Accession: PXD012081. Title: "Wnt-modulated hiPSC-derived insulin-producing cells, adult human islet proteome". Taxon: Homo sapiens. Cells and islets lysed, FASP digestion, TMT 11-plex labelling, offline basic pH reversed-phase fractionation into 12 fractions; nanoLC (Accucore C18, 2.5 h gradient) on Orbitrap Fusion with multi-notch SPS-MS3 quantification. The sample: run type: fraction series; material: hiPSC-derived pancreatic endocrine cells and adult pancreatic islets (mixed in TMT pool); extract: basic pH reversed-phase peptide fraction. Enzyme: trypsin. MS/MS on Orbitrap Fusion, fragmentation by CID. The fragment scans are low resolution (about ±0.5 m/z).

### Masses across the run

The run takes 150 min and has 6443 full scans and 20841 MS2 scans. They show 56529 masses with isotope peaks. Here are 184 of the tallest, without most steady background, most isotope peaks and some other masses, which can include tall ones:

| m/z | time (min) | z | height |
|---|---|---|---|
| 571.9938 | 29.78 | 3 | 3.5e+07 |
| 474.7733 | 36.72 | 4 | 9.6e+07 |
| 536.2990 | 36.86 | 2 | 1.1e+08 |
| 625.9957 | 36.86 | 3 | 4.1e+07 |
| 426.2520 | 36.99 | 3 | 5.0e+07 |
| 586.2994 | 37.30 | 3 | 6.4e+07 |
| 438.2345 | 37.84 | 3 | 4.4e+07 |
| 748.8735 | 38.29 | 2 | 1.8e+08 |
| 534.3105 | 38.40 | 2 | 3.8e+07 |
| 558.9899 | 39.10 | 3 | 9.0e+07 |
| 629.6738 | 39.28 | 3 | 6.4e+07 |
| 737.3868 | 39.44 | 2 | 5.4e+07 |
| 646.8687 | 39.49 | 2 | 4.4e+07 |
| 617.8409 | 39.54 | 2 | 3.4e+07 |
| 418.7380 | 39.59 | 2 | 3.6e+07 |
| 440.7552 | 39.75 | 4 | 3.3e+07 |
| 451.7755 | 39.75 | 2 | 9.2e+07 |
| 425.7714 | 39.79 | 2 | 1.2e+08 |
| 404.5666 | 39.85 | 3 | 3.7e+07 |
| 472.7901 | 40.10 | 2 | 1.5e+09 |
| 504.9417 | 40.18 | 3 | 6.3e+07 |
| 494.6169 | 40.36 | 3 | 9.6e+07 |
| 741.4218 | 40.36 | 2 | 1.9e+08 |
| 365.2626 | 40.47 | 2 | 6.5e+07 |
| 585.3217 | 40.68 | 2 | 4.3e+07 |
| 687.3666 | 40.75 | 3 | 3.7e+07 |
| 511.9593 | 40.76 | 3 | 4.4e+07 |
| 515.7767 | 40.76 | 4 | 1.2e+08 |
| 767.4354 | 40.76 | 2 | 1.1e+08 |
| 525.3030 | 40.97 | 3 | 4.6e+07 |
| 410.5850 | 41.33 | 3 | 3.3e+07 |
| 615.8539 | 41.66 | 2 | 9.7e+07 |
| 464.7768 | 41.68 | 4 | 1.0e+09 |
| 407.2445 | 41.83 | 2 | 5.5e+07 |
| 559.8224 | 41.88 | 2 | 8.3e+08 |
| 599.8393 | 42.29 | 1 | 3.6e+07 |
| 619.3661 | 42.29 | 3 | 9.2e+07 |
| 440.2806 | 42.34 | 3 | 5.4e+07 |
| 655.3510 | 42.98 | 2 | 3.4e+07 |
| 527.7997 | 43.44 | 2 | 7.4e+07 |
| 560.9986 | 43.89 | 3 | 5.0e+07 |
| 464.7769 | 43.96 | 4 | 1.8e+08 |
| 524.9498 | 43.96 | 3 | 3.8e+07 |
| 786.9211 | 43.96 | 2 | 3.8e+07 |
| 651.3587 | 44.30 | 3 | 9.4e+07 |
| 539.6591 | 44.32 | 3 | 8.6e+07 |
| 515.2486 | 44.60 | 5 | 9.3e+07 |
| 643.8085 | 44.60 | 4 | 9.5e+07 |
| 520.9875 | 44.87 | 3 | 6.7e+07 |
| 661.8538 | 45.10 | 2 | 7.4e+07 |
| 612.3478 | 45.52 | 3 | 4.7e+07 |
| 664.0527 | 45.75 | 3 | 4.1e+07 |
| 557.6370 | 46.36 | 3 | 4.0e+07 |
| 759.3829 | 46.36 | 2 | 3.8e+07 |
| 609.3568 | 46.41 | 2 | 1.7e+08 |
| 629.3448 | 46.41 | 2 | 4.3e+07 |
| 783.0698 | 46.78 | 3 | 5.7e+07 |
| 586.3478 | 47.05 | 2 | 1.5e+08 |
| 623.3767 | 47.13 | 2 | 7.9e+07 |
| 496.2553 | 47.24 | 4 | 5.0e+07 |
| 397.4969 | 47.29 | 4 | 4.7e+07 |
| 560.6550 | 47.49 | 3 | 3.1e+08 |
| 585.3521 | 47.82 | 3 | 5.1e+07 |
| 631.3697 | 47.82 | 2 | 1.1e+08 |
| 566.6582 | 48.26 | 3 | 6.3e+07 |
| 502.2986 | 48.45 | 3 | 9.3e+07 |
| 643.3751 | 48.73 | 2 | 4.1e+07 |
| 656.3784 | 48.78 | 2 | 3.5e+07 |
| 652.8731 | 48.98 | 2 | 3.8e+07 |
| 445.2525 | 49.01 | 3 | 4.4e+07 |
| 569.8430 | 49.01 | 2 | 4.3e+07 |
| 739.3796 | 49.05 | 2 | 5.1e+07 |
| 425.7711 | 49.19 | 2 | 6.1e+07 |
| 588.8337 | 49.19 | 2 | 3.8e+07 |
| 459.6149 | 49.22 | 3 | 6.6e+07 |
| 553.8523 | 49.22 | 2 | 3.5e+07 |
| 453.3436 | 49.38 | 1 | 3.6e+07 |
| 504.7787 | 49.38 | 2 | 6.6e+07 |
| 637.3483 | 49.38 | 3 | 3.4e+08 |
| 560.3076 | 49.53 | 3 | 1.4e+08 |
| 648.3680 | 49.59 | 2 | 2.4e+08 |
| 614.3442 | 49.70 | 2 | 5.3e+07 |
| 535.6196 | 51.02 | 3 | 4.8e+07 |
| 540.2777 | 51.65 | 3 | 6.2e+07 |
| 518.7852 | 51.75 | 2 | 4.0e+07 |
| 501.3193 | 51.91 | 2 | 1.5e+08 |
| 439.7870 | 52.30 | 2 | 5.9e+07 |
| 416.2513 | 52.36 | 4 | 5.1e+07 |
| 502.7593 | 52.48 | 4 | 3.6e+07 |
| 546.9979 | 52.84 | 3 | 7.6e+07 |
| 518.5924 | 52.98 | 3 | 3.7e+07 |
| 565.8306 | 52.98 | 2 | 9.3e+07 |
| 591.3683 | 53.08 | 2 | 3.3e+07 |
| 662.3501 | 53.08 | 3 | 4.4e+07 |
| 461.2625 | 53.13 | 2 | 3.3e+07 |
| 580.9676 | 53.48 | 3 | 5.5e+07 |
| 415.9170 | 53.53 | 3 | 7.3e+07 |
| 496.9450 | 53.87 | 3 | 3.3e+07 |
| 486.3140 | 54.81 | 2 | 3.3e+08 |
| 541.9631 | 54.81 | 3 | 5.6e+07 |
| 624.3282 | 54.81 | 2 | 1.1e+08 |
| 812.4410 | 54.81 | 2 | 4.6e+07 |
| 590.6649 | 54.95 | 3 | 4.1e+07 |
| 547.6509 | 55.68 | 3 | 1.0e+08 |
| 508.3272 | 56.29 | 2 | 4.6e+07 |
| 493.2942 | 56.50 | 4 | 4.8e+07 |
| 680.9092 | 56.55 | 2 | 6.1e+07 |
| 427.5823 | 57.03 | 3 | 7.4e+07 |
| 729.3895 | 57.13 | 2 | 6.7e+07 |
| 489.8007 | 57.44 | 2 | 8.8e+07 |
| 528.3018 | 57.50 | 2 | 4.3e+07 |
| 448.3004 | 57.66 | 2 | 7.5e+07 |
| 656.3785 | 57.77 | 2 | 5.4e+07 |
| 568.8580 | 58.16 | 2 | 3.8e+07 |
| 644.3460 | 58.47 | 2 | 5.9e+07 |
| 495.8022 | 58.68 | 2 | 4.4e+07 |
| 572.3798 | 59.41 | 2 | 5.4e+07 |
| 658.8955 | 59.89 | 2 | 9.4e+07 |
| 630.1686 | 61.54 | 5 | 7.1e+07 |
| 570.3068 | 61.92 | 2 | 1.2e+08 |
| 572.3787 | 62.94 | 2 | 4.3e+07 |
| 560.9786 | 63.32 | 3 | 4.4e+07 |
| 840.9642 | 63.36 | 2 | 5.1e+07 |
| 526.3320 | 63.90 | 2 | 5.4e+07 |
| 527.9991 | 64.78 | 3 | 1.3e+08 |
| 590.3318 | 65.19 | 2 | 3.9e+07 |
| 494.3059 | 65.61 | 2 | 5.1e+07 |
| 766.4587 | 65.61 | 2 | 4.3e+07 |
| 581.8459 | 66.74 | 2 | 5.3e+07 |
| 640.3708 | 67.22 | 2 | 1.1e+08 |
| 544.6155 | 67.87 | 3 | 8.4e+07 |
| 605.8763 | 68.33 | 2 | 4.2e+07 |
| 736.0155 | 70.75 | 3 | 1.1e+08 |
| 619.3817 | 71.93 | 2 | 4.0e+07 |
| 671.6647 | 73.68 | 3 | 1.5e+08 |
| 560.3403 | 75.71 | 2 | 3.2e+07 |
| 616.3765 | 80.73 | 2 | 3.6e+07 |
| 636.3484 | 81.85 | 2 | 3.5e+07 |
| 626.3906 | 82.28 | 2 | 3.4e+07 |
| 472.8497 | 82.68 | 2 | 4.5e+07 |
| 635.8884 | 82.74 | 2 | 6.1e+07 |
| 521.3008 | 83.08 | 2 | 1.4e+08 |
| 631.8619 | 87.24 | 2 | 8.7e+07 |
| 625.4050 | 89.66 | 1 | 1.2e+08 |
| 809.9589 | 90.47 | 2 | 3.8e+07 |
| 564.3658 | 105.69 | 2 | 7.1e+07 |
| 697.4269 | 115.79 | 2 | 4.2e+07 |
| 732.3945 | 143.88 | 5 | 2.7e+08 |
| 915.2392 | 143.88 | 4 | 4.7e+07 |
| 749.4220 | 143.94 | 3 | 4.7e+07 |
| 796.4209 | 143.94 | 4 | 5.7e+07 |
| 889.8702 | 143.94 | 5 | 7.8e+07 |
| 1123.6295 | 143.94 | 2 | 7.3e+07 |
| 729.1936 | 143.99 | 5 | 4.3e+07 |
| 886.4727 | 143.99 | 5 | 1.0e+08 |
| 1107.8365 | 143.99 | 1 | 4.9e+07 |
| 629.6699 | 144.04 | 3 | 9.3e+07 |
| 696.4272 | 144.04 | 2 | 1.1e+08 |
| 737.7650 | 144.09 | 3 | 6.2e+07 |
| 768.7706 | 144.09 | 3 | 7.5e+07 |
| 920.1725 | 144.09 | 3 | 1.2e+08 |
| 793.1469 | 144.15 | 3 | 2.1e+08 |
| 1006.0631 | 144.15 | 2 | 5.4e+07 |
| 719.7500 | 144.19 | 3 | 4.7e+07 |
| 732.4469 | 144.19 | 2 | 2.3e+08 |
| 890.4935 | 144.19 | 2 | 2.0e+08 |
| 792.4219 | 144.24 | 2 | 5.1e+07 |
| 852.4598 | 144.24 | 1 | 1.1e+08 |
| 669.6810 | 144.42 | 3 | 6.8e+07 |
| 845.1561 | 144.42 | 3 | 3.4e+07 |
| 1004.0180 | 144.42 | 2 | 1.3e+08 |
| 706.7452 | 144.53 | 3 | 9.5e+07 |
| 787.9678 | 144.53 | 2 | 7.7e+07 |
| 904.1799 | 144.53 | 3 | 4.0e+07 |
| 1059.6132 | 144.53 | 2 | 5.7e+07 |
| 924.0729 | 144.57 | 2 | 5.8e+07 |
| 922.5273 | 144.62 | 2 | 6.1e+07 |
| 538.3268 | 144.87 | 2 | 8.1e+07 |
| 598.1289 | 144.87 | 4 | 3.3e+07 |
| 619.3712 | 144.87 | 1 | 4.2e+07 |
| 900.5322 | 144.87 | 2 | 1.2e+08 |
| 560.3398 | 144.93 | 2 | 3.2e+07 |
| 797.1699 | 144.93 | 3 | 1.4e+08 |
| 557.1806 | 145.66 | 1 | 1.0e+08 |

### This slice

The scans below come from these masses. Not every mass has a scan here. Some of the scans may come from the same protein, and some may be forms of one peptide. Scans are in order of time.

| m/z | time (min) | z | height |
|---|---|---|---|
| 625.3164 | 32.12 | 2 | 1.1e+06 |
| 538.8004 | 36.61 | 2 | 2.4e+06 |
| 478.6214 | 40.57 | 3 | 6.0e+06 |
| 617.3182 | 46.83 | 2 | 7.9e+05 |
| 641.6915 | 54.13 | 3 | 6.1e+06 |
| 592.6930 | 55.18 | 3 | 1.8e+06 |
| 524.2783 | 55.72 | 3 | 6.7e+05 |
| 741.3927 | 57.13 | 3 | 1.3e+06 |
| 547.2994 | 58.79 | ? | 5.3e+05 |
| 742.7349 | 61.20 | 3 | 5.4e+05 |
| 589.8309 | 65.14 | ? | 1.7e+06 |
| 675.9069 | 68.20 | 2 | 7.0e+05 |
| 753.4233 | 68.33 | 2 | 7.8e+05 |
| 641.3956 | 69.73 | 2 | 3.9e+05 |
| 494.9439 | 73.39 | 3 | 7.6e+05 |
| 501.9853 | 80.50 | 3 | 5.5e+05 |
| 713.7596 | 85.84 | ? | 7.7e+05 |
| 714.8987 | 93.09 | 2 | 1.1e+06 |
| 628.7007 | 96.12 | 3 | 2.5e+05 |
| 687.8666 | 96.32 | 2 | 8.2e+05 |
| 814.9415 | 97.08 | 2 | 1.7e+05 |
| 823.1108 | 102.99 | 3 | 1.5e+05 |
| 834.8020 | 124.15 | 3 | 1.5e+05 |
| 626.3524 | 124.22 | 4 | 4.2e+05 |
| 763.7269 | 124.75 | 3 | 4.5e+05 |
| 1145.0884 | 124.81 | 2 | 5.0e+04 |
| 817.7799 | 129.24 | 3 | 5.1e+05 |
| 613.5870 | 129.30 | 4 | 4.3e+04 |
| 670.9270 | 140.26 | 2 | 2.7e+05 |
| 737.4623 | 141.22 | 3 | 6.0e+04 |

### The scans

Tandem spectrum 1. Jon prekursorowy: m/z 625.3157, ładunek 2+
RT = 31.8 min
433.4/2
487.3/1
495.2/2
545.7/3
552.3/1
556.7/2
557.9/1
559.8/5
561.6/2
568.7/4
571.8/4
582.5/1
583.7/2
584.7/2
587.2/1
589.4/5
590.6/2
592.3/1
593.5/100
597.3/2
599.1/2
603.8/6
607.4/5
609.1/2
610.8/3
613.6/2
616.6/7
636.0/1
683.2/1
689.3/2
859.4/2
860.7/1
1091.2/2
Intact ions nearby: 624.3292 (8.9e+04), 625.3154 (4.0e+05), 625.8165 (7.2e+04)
Peptide matches:
#1 [+229.1629]-QEM[+15.9949]VNMPR (confidence 75%)
#2 [+229.1629]-QEMVNM[+15.9949]PR (confidence 15%)
Localization is not certain.
Protein: Focadhesin (FOCAD, Q5VW36)
What each peak is under the best match: no ion series assigned

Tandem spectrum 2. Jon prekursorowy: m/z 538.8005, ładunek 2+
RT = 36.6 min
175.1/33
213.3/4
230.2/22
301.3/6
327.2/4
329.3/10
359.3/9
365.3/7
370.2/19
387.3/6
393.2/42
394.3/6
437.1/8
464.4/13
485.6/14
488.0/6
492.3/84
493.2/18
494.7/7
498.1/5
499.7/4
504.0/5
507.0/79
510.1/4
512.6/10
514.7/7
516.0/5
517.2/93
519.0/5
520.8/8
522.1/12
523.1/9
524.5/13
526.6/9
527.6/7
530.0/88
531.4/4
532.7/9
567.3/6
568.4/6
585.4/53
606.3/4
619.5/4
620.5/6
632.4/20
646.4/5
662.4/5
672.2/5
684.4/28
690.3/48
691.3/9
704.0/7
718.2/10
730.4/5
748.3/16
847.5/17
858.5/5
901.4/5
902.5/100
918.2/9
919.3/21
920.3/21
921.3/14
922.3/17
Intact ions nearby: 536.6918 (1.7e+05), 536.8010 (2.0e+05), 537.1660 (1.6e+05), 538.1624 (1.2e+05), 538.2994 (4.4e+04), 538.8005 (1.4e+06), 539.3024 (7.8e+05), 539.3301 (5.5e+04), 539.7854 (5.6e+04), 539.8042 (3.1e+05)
Peptide matches:
#1 [+229.1629]-YVPTPDR (confidence 95%)
Protein: Cell surface hyaluronidase CEMIP2 (CEMIP2, Q9UHN6)
What each peak is: 175.1 = y1, 365.3 = a1, 370.2 = y3-NH3, 387.3 = y3, 393.2 = b1, 394.3 = b1 iso1, 464.4 = a2, 492.3 = b2, 493.2 = b2 iso1, 530.0 = parent-H2O++, 567.3 = y5-H2O, 568.4 = y5-NH3, 585.4 = y5, 662.4 = a4, 684.4 = y6, 690.3 = b4, 691.3 = b4 iso1, 902.5 = b6

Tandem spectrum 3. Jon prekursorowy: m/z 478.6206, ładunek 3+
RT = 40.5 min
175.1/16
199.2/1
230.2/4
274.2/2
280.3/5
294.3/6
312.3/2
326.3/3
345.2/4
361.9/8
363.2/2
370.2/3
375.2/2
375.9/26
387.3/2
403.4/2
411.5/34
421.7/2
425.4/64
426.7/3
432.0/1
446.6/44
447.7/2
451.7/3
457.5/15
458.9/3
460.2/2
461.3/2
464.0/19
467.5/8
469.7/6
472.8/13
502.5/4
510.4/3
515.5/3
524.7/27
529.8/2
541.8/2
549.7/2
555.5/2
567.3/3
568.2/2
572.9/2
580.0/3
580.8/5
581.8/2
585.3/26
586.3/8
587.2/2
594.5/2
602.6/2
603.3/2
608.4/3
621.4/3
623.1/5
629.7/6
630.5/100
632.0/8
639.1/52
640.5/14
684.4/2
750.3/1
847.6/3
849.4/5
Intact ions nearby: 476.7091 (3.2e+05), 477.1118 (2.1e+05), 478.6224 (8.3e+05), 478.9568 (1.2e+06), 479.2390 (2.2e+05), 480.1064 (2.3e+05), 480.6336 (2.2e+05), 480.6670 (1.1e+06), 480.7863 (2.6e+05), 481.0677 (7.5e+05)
Relative to scan 2, this peptide measures about 357.25 Da heavier. Recurring here: that scan's y1, y3, y5 and y6. Moved by the same mass: scan 2's b2 to 849.4 (b3 here).
Peptide matches:
#1 [+229.1629]-K[+229.1629]YVPTPDR (confidence 95%)
Protein: Cell surface hyaluronidase CEMIP2 (CEMIP2, Q9UHN6)
What each peak is: 175.1 = y1, 370.2 = y3-NH3, 375.9 = b2++, 387.3 = y3, 425.4 = b3++, 472.8 = parent-H2O+++, 524.7 = b5++, 572.9 = b6++, 585.3 = y5, 586.3 = y5 iso1, 630.5 = b7++, 684.4 = y6, 847.6 = y7, 849.4 = b3

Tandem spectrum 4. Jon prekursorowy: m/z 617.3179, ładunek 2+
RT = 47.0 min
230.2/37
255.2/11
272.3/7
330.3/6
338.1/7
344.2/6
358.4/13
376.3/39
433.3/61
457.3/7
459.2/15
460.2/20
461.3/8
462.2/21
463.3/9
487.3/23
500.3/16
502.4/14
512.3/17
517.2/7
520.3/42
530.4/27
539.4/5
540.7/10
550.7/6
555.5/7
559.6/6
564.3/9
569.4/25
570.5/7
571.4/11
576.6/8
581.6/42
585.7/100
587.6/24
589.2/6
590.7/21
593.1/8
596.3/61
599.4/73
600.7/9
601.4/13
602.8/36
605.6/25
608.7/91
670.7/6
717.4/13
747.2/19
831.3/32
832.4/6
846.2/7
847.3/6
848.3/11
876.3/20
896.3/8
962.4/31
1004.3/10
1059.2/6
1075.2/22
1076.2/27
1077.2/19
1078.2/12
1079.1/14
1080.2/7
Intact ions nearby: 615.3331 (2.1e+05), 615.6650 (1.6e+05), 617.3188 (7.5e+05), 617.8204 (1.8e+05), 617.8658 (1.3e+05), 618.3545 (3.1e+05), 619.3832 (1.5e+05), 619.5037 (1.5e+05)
Peptide matches:
#1 [+229.1629]-QEMVNMPR (confidence 95%)
Protein: Focadhesin (FOCAD, Q5VW36)
What each peak is: 330.3 = a1, 459.2 = a2, 487.3 = b2, 517.2 = y4, 717.4 = b4, 747.2 = y6, 831.3 = b5, 832.4 = b5 iso1, 876.3 = y7, 962.4 = b6

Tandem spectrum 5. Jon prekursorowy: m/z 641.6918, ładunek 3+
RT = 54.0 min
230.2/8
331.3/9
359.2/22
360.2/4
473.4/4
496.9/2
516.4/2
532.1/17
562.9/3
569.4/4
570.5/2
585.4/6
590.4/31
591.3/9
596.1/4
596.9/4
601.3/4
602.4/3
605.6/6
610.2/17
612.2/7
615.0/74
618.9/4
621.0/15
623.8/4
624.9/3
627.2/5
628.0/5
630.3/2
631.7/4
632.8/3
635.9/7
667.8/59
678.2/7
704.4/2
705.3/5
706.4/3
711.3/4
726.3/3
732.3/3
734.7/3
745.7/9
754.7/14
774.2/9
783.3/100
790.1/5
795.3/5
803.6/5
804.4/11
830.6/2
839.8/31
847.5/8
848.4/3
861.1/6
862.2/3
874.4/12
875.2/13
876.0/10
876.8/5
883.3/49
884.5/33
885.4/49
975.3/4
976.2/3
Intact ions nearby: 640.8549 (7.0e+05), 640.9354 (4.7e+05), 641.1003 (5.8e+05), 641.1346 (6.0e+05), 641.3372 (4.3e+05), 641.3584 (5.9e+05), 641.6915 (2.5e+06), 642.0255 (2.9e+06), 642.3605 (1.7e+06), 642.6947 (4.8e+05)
Peptide matches:
#1 [+229.1629]-EPLYEK[+229.1629]DSSVAAR (confidence 99%)
Protein: Cleavage and polyadenylation specificity factor subunit 5 (NUDT21, O43809)
What each peak is: 331.3 = a1, 359.2 = b1, 360.2 = b1 iso1, 532.1 = y8++, 569.4 = b3, 570.5 = b3 iso1, 590.4 = y6, 591.3 = y6 iso1, 610.2 = b6++, 667.8 = b7++, 705.3 = y7, 706.4 = y7 iso1, 732.3 = b4, 745.7 = b9-H2O++, 754.7 = b9++, 783.3 = y12++, 804.4 = b10++, 839.8 = b11++, 875.2 = b12++

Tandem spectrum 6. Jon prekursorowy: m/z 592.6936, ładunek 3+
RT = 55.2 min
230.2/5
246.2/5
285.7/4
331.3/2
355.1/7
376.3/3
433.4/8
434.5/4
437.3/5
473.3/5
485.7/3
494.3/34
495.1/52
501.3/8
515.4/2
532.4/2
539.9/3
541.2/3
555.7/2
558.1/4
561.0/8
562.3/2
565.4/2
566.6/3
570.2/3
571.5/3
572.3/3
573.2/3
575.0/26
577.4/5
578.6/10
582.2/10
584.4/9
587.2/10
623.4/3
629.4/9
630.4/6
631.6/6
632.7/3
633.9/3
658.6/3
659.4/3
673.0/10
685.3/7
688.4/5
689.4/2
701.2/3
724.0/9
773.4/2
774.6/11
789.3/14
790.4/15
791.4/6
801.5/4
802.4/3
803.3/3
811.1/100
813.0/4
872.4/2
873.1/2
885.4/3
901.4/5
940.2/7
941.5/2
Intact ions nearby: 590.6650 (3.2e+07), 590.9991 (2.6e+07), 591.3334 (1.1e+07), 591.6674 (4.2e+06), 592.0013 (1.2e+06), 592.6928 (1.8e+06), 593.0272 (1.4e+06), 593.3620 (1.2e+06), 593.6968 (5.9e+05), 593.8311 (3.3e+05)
Peptide matches:
#1 [+229.1629]-TAIK[+229.1629]DC[+57.0215]PVGK[+229.1629] (confidence 99%)
Protein: Nonsense-mediated mRNA decay factor SMG8 (SMG8, Q8ND04)
What each peak is: 331.3 = b1, 376.3 = y1, 433.4 = y2, 494.3 = b5++, 532.4 = y3, 629.4 = y4, 789.3 = y5

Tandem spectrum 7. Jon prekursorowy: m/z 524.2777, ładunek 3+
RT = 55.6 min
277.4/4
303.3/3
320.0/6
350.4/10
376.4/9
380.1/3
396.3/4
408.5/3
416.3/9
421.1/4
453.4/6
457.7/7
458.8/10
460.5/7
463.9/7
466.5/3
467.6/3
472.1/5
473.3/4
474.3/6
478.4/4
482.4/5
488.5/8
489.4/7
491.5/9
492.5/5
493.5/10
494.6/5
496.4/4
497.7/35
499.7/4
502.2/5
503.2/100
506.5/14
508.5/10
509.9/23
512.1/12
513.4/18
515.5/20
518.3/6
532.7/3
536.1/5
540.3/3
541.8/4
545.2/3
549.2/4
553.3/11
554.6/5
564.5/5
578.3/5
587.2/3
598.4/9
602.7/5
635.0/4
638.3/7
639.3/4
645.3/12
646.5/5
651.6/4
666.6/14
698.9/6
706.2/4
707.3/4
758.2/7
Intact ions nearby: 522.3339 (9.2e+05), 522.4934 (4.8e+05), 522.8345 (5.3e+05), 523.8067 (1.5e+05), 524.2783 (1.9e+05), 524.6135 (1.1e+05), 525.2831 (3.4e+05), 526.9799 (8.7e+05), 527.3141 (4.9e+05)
Peptide matches:
#1 [+229.1629]-EDGNLM[+15.9949]LHLQR (confidence 99%)
Protein: TNFAIP3-interacting protein 1 (TNIP1, Q15025)
What each peak is: 303.3 = y2, 416.3 = y3, 474.3 = b2, 503.2 = a3, 509.9 = b7++, 513.4 = b3-H2O, 553.3 = y4, 645.3 = b4, 646.5 = b4 iso1, 666.6 = y5

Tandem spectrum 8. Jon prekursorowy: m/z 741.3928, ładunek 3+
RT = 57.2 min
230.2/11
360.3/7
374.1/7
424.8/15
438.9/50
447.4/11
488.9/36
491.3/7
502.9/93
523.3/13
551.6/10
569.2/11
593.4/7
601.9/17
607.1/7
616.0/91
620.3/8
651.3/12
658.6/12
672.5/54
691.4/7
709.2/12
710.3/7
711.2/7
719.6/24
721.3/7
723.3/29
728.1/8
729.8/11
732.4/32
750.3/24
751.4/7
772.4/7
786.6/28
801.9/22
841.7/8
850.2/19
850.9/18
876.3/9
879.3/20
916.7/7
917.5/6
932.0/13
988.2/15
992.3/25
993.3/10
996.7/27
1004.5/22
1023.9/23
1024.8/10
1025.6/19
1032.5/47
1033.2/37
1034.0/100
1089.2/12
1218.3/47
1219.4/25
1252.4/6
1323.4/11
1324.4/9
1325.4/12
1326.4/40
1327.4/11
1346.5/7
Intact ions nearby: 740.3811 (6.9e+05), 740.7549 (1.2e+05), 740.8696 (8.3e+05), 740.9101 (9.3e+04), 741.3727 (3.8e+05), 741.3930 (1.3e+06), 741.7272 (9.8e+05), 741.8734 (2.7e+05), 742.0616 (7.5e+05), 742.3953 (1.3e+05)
Peptide matches:
#1 [+229.1629]-C[+57.0215]K[+229.1629]EQPELEVQYQGR (confidence 99%)
Protein: Follistatin (FST, P19883)
What each peak is: 360.3 = y3, 374.1 = b2++, 438.9 = b3++, 502.9 = b4++, 523.3 = y4, 616.0 = b6++, 651.3 = y5, 672.5 = b7++, 732.4 = y6-H2O, 750.3 = y6, 751.4 = y6 iso1, 786.6 = b9++, 850.2 = b10++, 876.3 = b3, 879.3 = y7, 932.0 = b11++, 992.3 = y8, 993.3 = y8 iso1, 1004.5 = b4, 1218.3 = y10, 1219.4 = y10 iso1, 1346.5 = y11

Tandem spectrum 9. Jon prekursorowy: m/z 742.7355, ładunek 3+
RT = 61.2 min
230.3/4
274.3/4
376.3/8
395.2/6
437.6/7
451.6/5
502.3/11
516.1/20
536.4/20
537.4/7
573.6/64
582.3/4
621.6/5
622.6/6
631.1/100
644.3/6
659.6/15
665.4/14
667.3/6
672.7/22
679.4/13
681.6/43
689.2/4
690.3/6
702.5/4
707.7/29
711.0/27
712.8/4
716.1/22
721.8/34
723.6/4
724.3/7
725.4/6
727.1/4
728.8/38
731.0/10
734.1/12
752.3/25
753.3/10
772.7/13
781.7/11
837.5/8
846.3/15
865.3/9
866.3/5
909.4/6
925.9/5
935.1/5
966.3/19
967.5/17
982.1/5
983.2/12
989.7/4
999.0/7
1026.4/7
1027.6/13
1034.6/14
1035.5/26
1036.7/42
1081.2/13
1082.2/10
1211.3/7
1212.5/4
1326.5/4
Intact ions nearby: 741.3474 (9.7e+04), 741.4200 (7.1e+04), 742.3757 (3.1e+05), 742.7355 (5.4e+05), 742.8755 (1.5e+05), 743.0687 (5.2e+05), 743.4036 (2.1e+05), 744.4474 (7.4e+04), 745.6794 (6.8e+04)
Peptide matches:
#1 [+229.1629]-SK[+229.1629]NLEDDTLSEC[+57.0215]K[+229.1629] (confidence 99%)
Protein: Zinc finger protein 638 (ZNF638, Q14966)
What each peak is: 376.3 = y1, 516.1 = b5++, 536.4 = y2, 537.4 = y2 iso1, 573.6 = b6++, 631.1 = b7++, 665.4 = y3, 672.7 = b8-NH3++ or b8-H2O++, 681.6 = b8++, 711.0 = y10-H2O++, 728.8 = b9-H2O++, 752.3 = y4, 753.3 = y4 iso1, 772.7 = b10-H2O++ or b10-NH3++, 781.7 = b10++, 846.3 = b11++, 865.3 = y5, 866.3 = y5 iso1, 925.9 = b12++, 966.3 = y6, 1081.2 = y7, 1082.2 = y7 iso1

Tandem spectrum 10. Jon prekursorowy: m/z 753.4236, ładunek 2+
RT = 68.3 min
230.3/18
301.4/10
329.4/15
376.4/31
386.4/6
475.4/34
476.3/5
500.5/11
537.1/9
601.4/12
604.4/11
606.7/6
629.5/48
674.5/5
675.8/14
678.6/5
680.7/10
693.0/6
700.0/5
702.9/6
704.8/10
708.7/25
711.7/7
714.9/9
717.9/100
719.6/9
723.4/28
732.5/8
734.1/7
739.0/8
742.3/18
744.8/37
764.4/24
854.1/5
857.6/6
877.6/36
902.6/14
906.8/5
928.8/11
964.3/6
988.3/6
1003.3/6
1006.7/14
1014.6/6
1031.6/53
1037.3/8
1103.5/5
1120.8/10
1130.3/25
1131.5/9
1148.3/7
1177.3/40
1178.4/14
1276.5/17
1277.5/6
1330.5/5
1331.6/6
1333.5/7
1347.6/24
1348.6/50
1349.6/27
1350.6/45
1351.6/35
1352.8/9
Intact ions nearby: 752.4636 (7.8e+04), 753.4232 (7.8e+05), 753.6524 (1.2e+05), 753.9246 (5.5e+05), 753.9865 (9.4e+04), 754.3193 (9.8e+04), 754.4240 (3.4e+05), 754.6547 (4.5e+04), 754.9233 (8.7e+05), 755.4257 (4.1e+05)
Peptide matches:
#1 [+229.1629]-VGNELC[+57.0215]EVK[+229.1629] (confidence 99%)
Protein: Exostosin-like 3 (EXTL3, O43909)
What each peak is: 301.4 = a1, 329.4 = b1, 376.4 = y1, 386.4 = b2, 475.4 = y2, 476.3 = y2 iso1, 500.5 = b3, 601.4 = a4, 604.4 = y3, 629.5 = b4, 742.3 = b5, 744.8 = parent-H2O++, 764.4 = y4, 877.6 = y5, 902.6 = b6, 1006.7 = y6, 1014.6 = b7-NH3, 1031.6 = b7, 1103.5 = y7-NH3, 1120.8 = y7, 1177.3 = y8, 1178.4 = y8 iso1

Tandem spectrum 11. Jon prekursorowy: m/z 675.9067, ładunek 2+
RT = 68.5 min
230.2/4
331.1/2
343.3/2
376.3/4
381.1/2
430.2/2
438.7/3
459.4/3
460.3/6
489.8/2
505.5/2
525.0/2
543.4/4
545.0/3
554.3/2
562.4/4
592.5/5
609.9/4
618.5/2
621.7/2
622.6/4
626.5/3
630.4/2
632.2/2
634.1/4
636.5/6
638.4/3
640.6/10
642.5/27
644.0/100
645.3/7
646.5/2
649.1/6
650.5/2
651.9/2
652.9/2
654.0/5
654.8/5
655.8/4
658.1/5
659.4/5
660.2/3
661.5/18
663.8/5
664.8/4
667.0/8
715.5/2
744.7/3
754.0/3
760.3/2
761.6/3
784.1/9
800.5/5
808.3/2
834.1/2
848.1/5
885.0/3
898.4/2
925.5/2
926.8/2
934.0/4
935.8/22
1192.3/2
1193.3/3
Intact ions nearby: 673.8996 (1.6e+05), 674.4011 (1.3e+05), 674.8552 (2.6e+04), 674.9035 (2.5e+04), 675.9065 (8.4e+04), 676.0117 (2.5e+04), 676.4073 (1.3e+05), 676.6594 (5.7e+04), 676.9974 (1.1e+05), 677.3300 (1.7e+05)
Peptide matches:
#1 [+229.1629]-EAITAIM[+15.9949]K[+229.1629] (confidence 90%)
Protein: Zinc finger protein 638 (ZNF638, Q14966)
What each peak is: 376.3 = y1, 430.2 = b2, 543.4 = b3, 618.5 = y3-H2O, 626.5 = b4-H2O, 636.5 = y3, 715.5 = b5

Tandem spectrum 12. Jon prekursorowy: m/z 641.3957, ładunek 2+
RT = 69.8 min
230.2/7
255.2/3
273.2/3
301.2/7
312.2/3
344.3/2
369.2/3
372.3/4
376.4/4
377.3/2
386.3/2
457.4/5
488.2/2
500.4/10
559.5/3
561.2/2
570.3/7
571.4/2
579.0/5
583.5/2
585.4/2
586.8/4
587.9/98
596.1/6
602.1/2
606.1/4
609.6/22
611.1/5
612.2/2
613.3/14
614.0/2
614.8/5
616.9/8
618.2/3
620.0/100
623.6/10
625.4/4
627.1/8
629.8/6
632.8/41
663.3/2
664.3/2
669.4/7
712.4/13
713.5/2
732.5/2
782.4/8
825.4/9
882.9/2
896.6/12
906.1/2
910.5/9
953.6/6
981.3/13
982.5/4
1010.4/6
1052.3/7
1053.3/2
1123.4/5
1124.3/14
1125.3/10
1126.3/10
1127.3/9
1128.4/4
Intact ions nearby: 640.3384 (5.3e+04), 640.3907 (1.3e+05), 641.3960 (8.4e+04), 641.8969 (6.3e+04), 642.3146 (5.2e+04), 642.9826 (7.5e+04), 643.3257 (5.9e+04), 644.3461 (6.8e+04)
Peptide matches:
#1 [+229.1629]-AAQLVLAGGPR (confidence 99%)
Protein: SH2B adapter protein 2 (SH2B2, O14492)
What each peak is: 255.2 = y2-NH3, 273.2 = a1, 301.2 = b1, 344.3 = a2, 369.2 = y4-NH3, 372.3 = b2, 386.3 = y4, 500.4 = b3, 570.3 = y6, 571.4 = y6 iso1, 585.4 = a4, 613.3 = b4, 632.8 = parent-H2O++, 669.4 = y7, 712.4 = b5, 713.5 = b5 iso1, 782.4 = y8, 825.4 = b6, 896.6 = b7, 910.5 = y9, 953.6 = b8, 981.3 = y10, 982.5 = y10 iso1

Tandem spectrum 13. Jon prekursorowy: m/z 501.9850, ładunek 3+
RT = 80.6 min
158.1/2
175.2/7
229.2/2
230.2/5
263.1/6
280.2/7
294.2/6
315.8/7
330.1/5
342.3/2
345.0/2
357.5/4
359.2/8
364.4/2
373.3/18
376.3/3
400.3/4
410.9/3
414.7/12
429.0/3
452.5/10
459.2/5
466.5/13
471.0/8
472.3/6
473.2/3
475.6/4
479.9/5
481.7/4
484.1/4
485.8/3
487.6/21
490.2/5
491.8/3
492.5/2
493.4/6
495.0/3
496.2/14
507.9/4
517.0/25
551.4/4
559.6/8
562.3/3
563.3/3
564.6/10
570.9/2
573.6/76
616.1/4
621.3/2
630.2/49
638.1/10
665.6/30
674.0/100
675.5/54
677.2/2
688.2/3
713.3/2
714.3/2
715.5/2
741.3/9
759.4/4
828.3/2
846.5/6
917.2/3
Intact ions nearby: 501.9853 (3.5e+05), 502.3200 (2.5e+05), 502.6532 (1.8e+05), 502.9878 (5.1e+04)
Peptide matches:
#1 [+229.1629]-K[+229.1629]ASWTLLAR (confidence 99%)
Protein: Cell surface hyaluronidase CEMIP2 (CEMIP2, Q9UHN6)
What each peak is: 175.2 = y1, 359.2 = y3, 373.3 = b3++, 414.7 = y7-H2O++, 459.2 = y8++, 466.5 = b4++, 472.3 = y4, 496.2 = parent-H2O+++, 517.0 = b5++, 559.6 = a1, 564.6 = b6-H2O++, 573.6 = b6++, 630.2 = b7++, 665.6 = b8++, 759.4 = y6, 846.5 = y7

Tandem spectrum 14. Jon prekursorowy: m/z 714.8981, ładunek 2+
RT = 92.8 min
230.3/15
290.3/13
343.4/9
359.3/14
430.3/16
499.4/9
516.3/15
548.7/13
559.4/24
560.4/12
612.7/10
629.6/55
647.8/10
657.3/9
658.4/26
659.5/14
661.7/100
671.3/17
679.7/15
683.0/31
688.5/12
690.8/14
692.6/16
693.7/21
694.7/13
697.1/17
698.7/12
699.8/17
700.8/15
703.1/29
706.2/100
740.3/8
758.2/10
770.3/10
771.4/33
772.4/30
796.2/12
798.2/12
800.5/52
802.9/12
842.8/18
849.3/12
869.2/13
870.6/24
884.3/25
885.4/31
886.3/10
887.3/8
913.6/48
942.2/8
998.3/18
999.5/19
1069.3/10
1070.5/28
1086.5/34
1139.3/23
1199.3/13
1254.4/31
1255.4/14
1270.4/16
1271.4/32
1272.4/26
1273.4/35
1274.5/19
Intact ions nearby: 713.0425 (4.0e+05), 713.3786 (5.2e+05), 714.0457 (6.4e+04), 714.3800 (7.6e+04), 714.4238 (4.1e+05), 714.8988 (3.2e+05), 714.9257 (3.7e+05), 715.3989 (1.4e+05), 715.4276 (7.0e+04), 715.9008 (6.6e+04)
Peptide matches:
#1 [+229.1629]-LSLQELPEDR (confidence 99%)
Protein: Protein NDNF (NDNF, Q8TB73)
What each peak is: 290.3 = y2, 343.4 = b1, 430.3 = b2, 516.3 = y4, 629.6 = y5, 671.3 = b4, 706.2 = parent-H2O++, 758.2 = y6, 800.5 = b5, 913.6 = b6, 999.5 = y8, 1086.5 = y9

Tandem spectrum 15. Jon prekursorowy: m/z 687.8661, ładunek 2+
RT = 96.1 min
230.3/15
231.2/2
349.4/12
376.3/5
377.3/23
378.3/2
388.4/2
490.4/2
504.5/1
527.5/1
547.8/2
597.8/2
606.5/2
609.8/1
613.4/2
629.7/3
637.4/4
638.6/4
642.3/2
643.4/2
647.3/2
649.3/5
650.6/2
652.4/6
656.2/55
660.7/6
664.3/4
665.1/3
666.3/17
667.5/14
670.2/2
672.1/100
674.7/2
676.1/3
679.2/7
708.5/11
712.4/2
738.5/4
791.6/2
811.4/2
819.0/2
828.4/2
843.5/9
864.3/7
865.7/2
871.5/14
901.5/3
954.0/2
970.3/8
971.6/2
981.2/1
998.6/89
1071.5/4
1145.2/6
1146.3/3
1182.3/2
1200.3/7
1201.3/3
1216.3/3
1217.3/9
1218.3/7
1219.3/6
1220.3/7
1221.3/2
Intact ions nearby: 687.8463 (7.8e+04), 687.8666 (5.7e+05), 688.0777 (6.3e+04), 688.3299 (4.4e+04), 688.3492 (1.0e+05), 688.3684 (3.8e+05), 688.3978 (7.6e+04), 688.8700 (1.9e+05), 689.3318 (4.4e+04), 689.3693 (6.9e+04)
Peptide matches:
#1 [+229.1629]-FPYAYVTER (confidence 99%)
Protein: Nonsense-mediated mRNA decay factor SMG8 (SMG8, Q8ND04)
What each peak is: 349.4 = a1, 377.3 = b1, 378.3 = b1 iso1, 637.4 = b3, 649.3 = y5-H2O, 679.2 = parent-H2O++, 708.5 = b4, 738.5 = y6, 843.5 = a5, 871.5 = b5, 901.5 = y7, 970.3 = b6, 998.6 = y8, 1071.5 = b7

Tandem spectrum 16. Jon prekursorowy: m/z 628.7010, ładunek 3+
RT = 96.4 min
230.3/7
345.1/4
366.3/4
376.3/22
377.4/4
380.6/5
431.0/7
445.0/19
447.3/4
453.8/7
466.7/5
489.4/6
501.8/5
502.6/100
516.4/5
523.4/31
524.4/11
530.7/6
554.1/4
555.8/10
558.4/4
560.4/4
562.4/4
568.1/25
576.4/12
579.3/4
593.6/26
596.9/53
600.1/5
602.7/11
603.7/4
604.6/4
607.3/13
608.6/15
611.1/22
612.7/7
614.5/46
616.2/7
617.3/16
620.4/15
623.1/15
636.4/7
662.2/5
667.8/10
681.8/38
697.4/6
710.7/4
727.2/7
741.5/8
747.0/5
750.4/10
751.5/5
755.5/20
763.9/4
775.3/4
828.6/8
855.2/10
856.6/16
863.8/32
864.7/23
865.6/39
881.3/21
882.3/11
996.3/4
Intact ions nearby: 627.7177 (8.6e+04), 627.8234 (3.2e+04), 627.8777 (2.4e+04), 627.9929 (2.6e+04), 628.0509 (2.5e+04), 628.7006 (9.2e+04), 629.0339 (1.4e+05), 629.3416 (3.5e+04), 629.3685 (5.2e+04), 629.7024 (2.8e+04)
Peptide matches:
#1 [+229.1629]-K[+229.1629]TAEDMNLFK[+229.1629] (confidence 99%)
Protein: Acyl-CoA 6-desaturase (FADS2, O95864)
What each peak is: 376.3 = y1, 377.4 = y1 iso1, 445.0 = b4++, 502.6 = b5++, 523.4 = y2, 524.4 = y2 iso1, 568.1 = b6++, 623.1 = parent-H2O+++, 636.4 = y3, 681.8 = b8++, 741.5 = b3-H2O, 750.4 = y4, 751.5 = y4 iso1, 881.3 = y5, 882.3 = y5 iso1

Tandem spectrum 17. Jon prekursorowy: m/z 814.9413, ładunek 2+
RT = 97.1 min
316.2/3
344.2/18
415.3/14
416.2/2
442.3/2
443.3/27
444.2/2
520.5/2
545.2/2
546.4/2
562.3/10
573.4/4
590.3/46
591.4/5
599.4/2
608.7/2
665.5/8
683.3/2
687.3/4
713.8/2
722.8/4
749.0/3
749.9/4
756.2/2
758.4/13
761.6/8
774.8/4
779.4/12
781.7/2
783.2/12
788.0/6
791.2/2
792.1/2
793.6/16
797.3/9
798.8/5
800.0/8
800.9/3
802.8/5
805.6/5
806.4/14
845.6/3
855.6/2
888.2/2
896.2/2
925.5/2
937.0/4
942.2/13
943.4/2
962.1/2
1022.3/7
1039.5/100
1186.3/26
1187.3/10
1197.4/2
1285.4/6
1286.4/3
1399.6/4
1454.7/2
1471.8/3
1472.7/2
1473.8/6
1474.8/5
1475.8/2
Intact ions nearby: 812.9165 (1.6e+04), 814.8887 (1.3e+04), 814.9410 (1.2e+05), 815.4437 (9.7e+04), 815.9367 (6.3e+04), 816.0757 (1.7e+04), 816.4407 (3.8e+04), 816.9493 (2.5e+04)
Peptide matches:
#1 [+229.1629]-NVFPPPSQTWAR (confidence 99%)
Protein: Disintegrin and metalloproteinase domain-containing protein 12 (ADAM12, O43184)
What each peak is: 316.2 = a1, 344.2 = b1, 415.3 = a2, 443.3 = b2, 444.2 = b2 iso1, 562.3 = a3, 573.4 = b3-NH3, 590.3 = b3, 591.4 = b3 iso1, 687.3 = b4, 942.2 = y8, 943.4 = y8 iso1, 1039.5 = y9, 1186.3 = y10, 1187.3 = y10 iso1, 1285.4 = y11, 1286.4 = y11 iso1, 1454.7 = b11

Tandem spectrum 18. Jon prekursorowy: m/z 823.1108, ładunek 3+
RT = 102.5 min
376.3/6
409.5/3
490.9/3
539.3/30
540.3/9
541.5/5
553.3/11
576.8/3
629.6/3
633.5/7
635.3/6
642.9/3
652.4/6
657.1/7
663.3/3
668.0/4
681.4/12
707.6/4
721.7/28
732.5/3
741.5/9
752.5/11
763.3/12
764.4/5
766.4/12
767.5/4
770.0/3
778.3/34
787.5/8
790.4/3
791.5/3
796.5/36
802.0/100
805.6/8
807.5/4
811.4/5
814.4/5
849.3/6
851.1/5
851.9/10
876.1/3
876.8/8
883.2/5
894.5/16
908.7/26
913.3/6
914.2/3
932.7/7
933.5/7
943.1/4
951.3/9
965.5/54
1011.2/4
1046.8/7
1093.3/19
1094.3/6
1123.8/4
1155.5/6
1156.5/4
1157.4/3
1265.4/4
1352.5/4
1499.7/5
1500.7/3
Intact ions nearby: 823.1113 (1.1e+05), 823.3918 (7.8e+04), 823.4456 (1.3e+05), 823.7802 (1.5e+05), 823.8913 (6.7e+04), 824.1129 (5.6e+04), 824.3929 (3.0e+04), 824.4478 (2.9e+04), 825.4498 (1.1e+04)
Peptide matches:
#1 [+229.1629]-TK[+229.1629]EYTAC[+57.0215]ELM[+15.9949]NIYK[+229.1629] (confidence 99%)
Protein: Phenylalanine--tRNA ligase beta subunit (FARSB, Q9NSD9)
What each peak is: 376.3 = y1, 490.9 = b4++, 539.3 = y2, 540.3 = y2 iso1, 576.8 = b6++, 652.4 = y3, 657.1 = b7++, 721.7 = b8++, 766.4 = y4, 767.5 = y4 iso1, 778.3 = b9++, 851.9 = b10++, 908.7 = b11++, 965.5 = b12++, 1046.8 = b13++

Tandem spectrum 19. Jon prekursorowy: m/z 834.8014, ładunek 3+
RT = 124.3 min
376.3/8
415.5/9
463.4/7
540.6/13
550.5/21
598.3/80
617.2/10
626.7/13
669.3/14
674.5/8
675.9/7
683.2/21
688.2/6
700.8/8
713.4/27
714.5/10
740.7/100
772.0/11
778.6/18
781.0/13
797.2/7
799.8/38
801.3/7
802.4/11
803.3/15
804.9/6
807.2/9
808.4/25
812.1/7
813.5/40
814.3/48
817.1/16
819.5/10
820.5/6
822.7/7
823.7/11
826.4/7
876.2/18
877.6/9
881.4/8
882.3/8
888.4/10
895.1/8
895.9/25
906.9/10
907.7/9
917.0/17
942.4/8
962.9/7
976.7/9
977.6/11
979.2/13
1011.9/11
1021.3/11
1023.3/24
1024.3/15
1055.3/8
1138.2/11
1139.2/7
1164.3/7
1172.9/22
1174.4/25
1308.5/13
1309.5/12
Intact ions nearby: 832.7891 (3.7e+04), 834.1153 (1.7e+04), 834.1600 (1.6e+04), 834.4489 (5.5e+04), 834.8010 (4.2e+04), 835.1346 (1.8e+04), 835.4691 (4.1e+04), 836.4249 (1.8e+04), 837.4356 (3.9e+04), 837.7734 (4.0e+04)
Peptide matches:
#1 [+229.1629]-IK[+229.1629]EIHDGLDFYYSSK[+229.1629] (confidence 99%)
Protein: 60S ribosomal export protein NMD3 (NMD3, Q96D46)
What each peak is: 376.3 = y1, 598.3 = b6++, 617.2 = b7-H2O++ or y8-H2O++, 626.7 = b7++ or y8++, 683.2 = b8++ or b2-NH3, 713.4 = y4, 714.5 = y4 iso1, 740.7 = b9++, 781.0 = y11++, 801.3 = a3, 804.9 = b10-H2O++, 814.3 = b10++, 876.2 = y5, 942.4 = b4, 976.7 = b12++, 1023.3 = y6, 1024.3 = y6 iso1, 1308.5 = y9, 1309.5 = y9 iso1

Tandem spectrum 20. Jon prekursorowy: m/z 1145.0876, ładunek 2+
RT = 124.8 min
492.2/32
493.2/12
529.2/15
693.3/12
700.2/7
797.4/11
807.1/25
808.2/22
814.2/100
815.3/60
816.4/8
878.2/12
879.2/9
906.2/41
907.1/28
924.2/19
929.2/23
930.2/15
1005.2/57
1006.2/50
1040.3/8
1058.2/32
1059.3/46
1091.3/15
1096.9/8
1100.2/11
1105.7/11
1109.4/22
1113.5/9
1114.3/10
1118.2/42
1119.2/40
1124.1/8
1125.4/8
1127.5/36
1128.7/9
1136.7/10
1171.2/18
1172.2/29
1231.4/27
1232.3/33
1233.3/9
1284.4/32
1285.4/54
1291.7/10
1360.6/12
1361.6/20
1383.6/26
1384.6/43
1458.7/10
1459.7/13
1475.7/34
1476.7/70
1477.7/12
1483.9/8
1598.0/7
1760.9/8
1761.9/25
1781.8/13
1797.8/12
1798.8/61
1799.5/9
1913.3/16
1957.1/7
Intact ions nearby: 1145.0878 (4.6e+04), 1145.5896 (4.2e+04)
Peptide matches:
#1 [+229.1629]-FDSNNVVLIEDNGNPVGTR (confidence 99%)
Protein: Large ribosomal subunit protein uL14m (MRPL14, Q6P1L8)
What each peak is: 492.2 = b2, 493.2 = b2 iso1, 529.2 = y5, 693.3 = b4, 700.2 = y7, 807.1 = b5, 814.2 = y8, 815.3 = y8 iso1, 878.2 = a6, 906.2 = b6, 907.1 = b6 iso1, 929.2 = y9, 930.2 = y9 iso1, 1005.2 = b7, 1058.2 = y10, 1100.2 = b8-H2O, 1118.2 = b8, 1171.2 = y11, 1231.4 = b9, 1284.4 = y12, 1360.6 = b10, 1383.6 = y13, 1475.7 = b11, 1797.8 = y17

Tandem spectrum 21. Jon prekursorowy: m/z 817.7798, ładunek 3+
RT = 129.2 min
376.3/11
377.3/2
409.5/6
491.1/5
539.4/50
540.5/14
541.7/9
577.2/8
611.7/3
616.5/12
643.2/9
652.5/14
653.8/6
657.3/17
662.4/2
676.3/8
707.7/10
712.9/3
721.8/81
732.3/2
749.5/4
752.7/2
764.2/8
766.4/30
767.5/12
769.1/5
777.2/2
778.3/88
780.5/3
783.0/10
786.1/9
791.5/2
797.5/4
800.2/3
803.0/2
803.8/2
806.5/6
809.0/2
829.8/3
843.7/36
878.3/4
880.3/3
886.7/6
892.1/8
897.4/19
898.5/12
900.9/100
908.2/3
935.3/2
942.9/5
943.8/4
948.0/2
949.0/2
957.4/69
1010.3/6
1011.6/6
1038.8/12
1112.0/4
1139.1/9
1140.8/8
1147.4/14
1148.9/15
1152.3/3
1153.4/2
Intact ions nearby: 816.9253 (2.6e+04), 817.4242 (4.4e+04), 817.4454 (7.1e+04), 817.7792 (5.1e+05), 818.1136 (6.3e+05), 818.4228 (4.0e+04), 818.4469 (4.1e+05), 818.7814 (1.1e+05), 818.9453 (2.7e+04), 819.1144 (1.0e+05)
Relative to scan 18, this peptide measures about 15.99 Da lighter. Shared peaks include scan 18's b6++, b7++, b8++, b9++, y1, y2, y3 and y4. Moved by the same mass, divided by the ion's charge: scan 18's b10++ to 843.7, b11++ to 900.9, b12++ to 957.4, b13++ to 1038.8.
Peptide matches:
#1 [+229.1629]-TK[+229.1629]EYTAC[+57.0215]ELMNIYK[+229.1629] (confidence 99%)
Protein: Phenylalanine--tRNA ligase beta subunit (FARSB, Q9NSD9)
What each peak is: 376.3 = y1, 377.3 = y1 iso1, 539.4 = y2, 540.5 = y2 iso1, 577.2 = b6++, 652.5 = y3, 657.3 = b7++, 721.8 = b8++, 749.5 = y4-NH3, 766.4 = y4, 767.5 = y4 iso1, 778.3 = b9++, 843.7 = b10++, 897.4 = y5, 898.5 = y5 iso1, 900.9 = b11++, 957.4 = b12++, 1038.8 = b13++

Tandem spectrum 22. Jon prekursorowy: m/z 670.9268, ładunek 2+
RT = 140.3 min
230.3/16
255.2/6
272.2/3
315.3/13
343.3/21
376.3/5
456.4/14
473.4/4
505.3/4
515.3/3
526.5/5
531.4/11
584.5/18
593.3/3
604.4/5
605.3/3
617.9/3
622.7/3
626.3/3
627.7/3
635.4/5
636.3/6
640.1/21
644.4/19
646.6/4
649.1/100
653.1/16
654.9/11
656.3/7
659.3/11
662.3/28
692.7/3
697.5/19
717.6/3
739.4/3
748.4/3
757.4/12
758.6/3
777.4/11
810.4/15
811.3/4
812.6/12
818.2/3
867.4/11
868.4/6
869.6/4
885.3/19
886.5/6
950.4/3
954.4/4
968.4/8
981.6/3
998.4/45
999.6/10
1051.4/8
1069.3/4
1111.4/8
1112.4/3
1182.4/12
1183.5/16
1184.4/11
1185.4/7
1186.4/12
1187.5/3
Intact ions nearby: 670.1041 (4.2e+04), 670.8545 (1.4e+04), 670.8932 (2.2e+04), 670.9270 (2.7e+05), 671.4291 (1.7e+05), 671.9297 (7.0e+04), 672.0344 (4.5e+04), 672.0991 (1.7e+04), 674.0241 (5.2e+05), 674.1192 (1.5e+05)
Peptide matches:
#1 [+229.1629]-IIQLLGTTPR (confidence 99%)
Protein: Focadhesin (FOCAD, Q5VW36)
What each peak is: 255.2 = y2-NH3, 272.2 = y2, 315.3 = a1, 343.3 = b1, 456.4 = b2, 531.4 = y5, 584.5 = b3, 626.3 = y6-H2O, 644.4 = y6, 662.3 = parent-H2O++, 697.5 = b4, 739.4 = y7-H2O, 757.4 = y7, 758.6 = y7 iso1, 810.4 = b5, 811.3 = b5 iso1, 867.4 = b6 or y8-H2O, 885.3 = y8, 886.5 = y8 iso1, 981.6 = y9-NH3, 998.4 = y9

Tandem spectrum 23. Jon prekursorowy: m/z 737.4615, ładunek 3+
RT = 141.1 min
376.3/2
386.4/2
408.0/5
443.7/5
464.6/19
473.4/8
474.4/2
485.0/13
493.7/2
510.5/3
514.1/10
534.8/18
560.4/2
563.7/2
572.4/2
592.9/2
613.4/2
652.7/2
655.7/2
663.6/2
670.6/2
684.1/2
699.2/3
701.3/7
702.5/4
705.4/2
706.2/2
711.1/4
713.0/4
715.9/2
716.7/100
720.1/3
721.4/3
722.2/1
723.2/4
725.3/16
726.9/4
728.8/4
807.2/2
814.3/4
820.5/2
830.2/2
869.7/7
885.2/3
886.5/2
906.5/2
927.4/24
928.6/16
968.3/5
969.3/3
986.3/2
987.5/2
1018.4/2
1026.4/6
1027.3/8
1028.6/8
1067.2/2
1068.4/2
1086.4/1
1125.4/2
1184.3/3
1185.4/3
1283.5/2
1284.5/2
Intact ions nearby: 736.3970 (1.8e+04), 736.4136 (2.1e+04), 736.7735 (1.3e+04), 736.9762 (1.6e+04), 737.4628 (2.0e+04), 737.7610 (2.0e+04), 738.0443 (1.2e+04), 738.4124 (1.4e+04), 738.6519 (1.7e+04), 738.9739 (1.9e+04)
Peptide matches:
#1 [+229.1629]-DVQEIATVVVPK[+229.1629]PK[+229.1629] (confidence 99%)
Protein: Protein LLP homolog (LLPH, Q9BRT6)
What each peak is: 376.3 = y1, 464.6 = y4++, 473.4 = y2, 474.4 = y2 iso1, 514.1 = y5++, 534.8 = b8-H2O++ or b8-NH3++, 663.6 = y8++, 699.2 = y9++, 701.3 = b4, 702.5 = b4 iso1, 814.3 = b5, 869.7 = b12++, 885.2 = b6, 927.4 = y4, 1026.4 = y5

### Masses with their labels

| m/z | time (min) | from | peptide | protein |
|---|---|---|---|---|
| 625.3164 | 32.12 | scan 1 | [+229.1629]-QEM[+15.9949]VNMPR (site uncertain) | FOCAD |
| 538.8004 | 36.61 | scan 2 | [+229.1629]-YVPTPDR | CEMIP2 |
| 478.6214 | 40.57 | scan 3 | [+229.1629]-K[+229.1629]YVPTPDR | CEMIP2 |
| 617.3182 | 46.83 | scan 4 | [+229.1629]-QEMVNMPR | FOCAD |
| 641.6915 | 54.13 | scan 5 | [+229.1629]-EPLYEK[+229.1629]DSSVAAR | NUDT21 |
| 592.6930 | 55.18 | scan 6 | [+229.1629]-TAIK[+229.1629]DC[+57.0215]PVGK[+229.1629] | SMG8 |
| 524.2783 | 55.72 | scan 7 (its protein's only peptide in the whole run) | [+229.1629]-EDGNLM[+15.9949]LHLQR | TNIP1 (rests on one peptide) |
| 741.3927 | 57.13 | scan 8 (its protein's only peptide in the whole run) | [+229.1629]-C[+57.0215]K[+229.1629]EQPELEVQYQGR | FST (rests on one peptide) |
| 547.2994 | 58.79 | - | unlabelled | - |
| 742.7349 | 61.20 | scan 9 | [+229.1629]-SK[+229.1629]NLEDDTLSEC[+57.0215]K[+229.1629] | ZNF638 |
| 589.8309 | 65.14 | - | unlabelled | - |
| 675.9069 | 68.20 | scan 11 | [+229.1629]-EAITAIM[+15.9949]K[+229.1629] | ZNF638 |
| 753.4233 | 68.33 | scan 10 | [+229.1629]-VGNELC[+57.0215]EVK[+229.1629] | EXTL3 |
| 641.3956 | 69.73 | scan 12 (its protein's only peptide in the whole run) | [+229.1629]-AAQLVLAGGPR | SH2B2 (rests on one peptide) |
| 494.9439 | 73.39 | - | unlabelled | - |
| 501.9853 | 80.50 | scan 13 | [+229.1629]-K[+229.1629]ASWTLLAR | CEMIP2 |
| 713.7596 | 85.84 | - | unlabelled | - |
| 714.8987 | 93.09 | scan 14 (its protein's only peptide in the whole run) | [+229.1629]-LSLQELPEDR | NDNF (rests on one peptide) |
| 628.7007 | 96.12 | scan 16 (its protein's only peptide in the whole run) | [+229.1629]-K[+229.1629]TAEDMNLFK[+229.1629] | FADS2 (rests on one peptide) |
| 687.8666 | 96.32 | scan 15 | [+229.1629]-FPYAYVTER | SMG8 |
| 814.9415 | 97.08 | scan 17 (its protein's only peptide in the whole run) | [+229.1629]-NVFPPPSQTWAR | ADAM12 (rests on one peptide) |
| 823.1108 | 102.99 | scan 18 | [+229.1629]-TK[+229.1629]EYTAC[+57.0215]ELM[+15.9949]NIYK[+229.1629] | FARSB |
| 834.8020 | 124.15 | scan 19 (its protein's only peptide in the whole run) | [+229.1629]-IK[+229.1629]EIHDGLDFYYSSK[+229.1629] | NMD3 (rests on one peptide) |
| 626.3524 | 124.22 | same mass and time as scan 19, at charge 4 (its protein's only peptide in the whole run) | [+229.1629]-IK[+229.1629]EIHDGLDFYYSSK[+229.1629] | NMD3 (rests on one peptide) |
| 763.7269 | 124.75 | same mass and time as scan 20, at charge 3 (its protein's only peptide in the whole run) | [+229.1629]-FDSNNVVLIEDNGNPVGTR | MRPL14 (rests on one peptide) |
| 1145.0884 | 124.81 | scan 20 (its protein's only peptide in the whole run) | [+229.1629]-FDSNNVVLIEDNGNPVGTR | MRPL14 (rests on one peptide) |
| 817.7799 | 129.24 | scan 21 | [+229.1629]-TK[+229.1629]EYTAC[+57.0215]ELMNIYK[+229.1629] | FARSB |
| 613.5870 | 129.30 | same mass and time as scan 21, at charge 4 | [+229.1629]-TK[+229.1629]EYTAC[+57.0215]ELMNIYK[+229.1629] | FARSB |
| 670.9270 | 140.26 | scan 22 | [+229.1629]-IIQLLGTTPR | FOCAD |
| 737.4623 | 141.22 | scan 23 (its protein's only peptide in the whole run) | [+229.1629]-DVQEIATVVVPK[+229.1629]PK[+229.1629] | LLPH (rests on one peptide) |

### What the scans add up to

- Scans 1, 4 and 22: 2 peptides of Focadhesin (FOCAD, Q5VW36). These scans cover residues 529-538 and 784-791 of its 1801 residues.
- Scans 2, 3 and 13: 3 peptides of Cell surface hyaluronidase CEMIP2 (CEMIP2, Q9UHN6). These scans cover residues 237-245 and 887-894 of its 1383 residues.
- Scans 6 and 15: 2 peptides of Nonsense-mediated mRNA decay factor SMG8 (SMG8, Q8ND04). These scans cover residues 243-252 and 956-964 of its 991 residues.
- Scans 9 and 11: 2 peptides of Zinc finger protein 638 (ZNF638, Q14966). These scans cover residues 641-653 and 723-730 of its 1978 residues.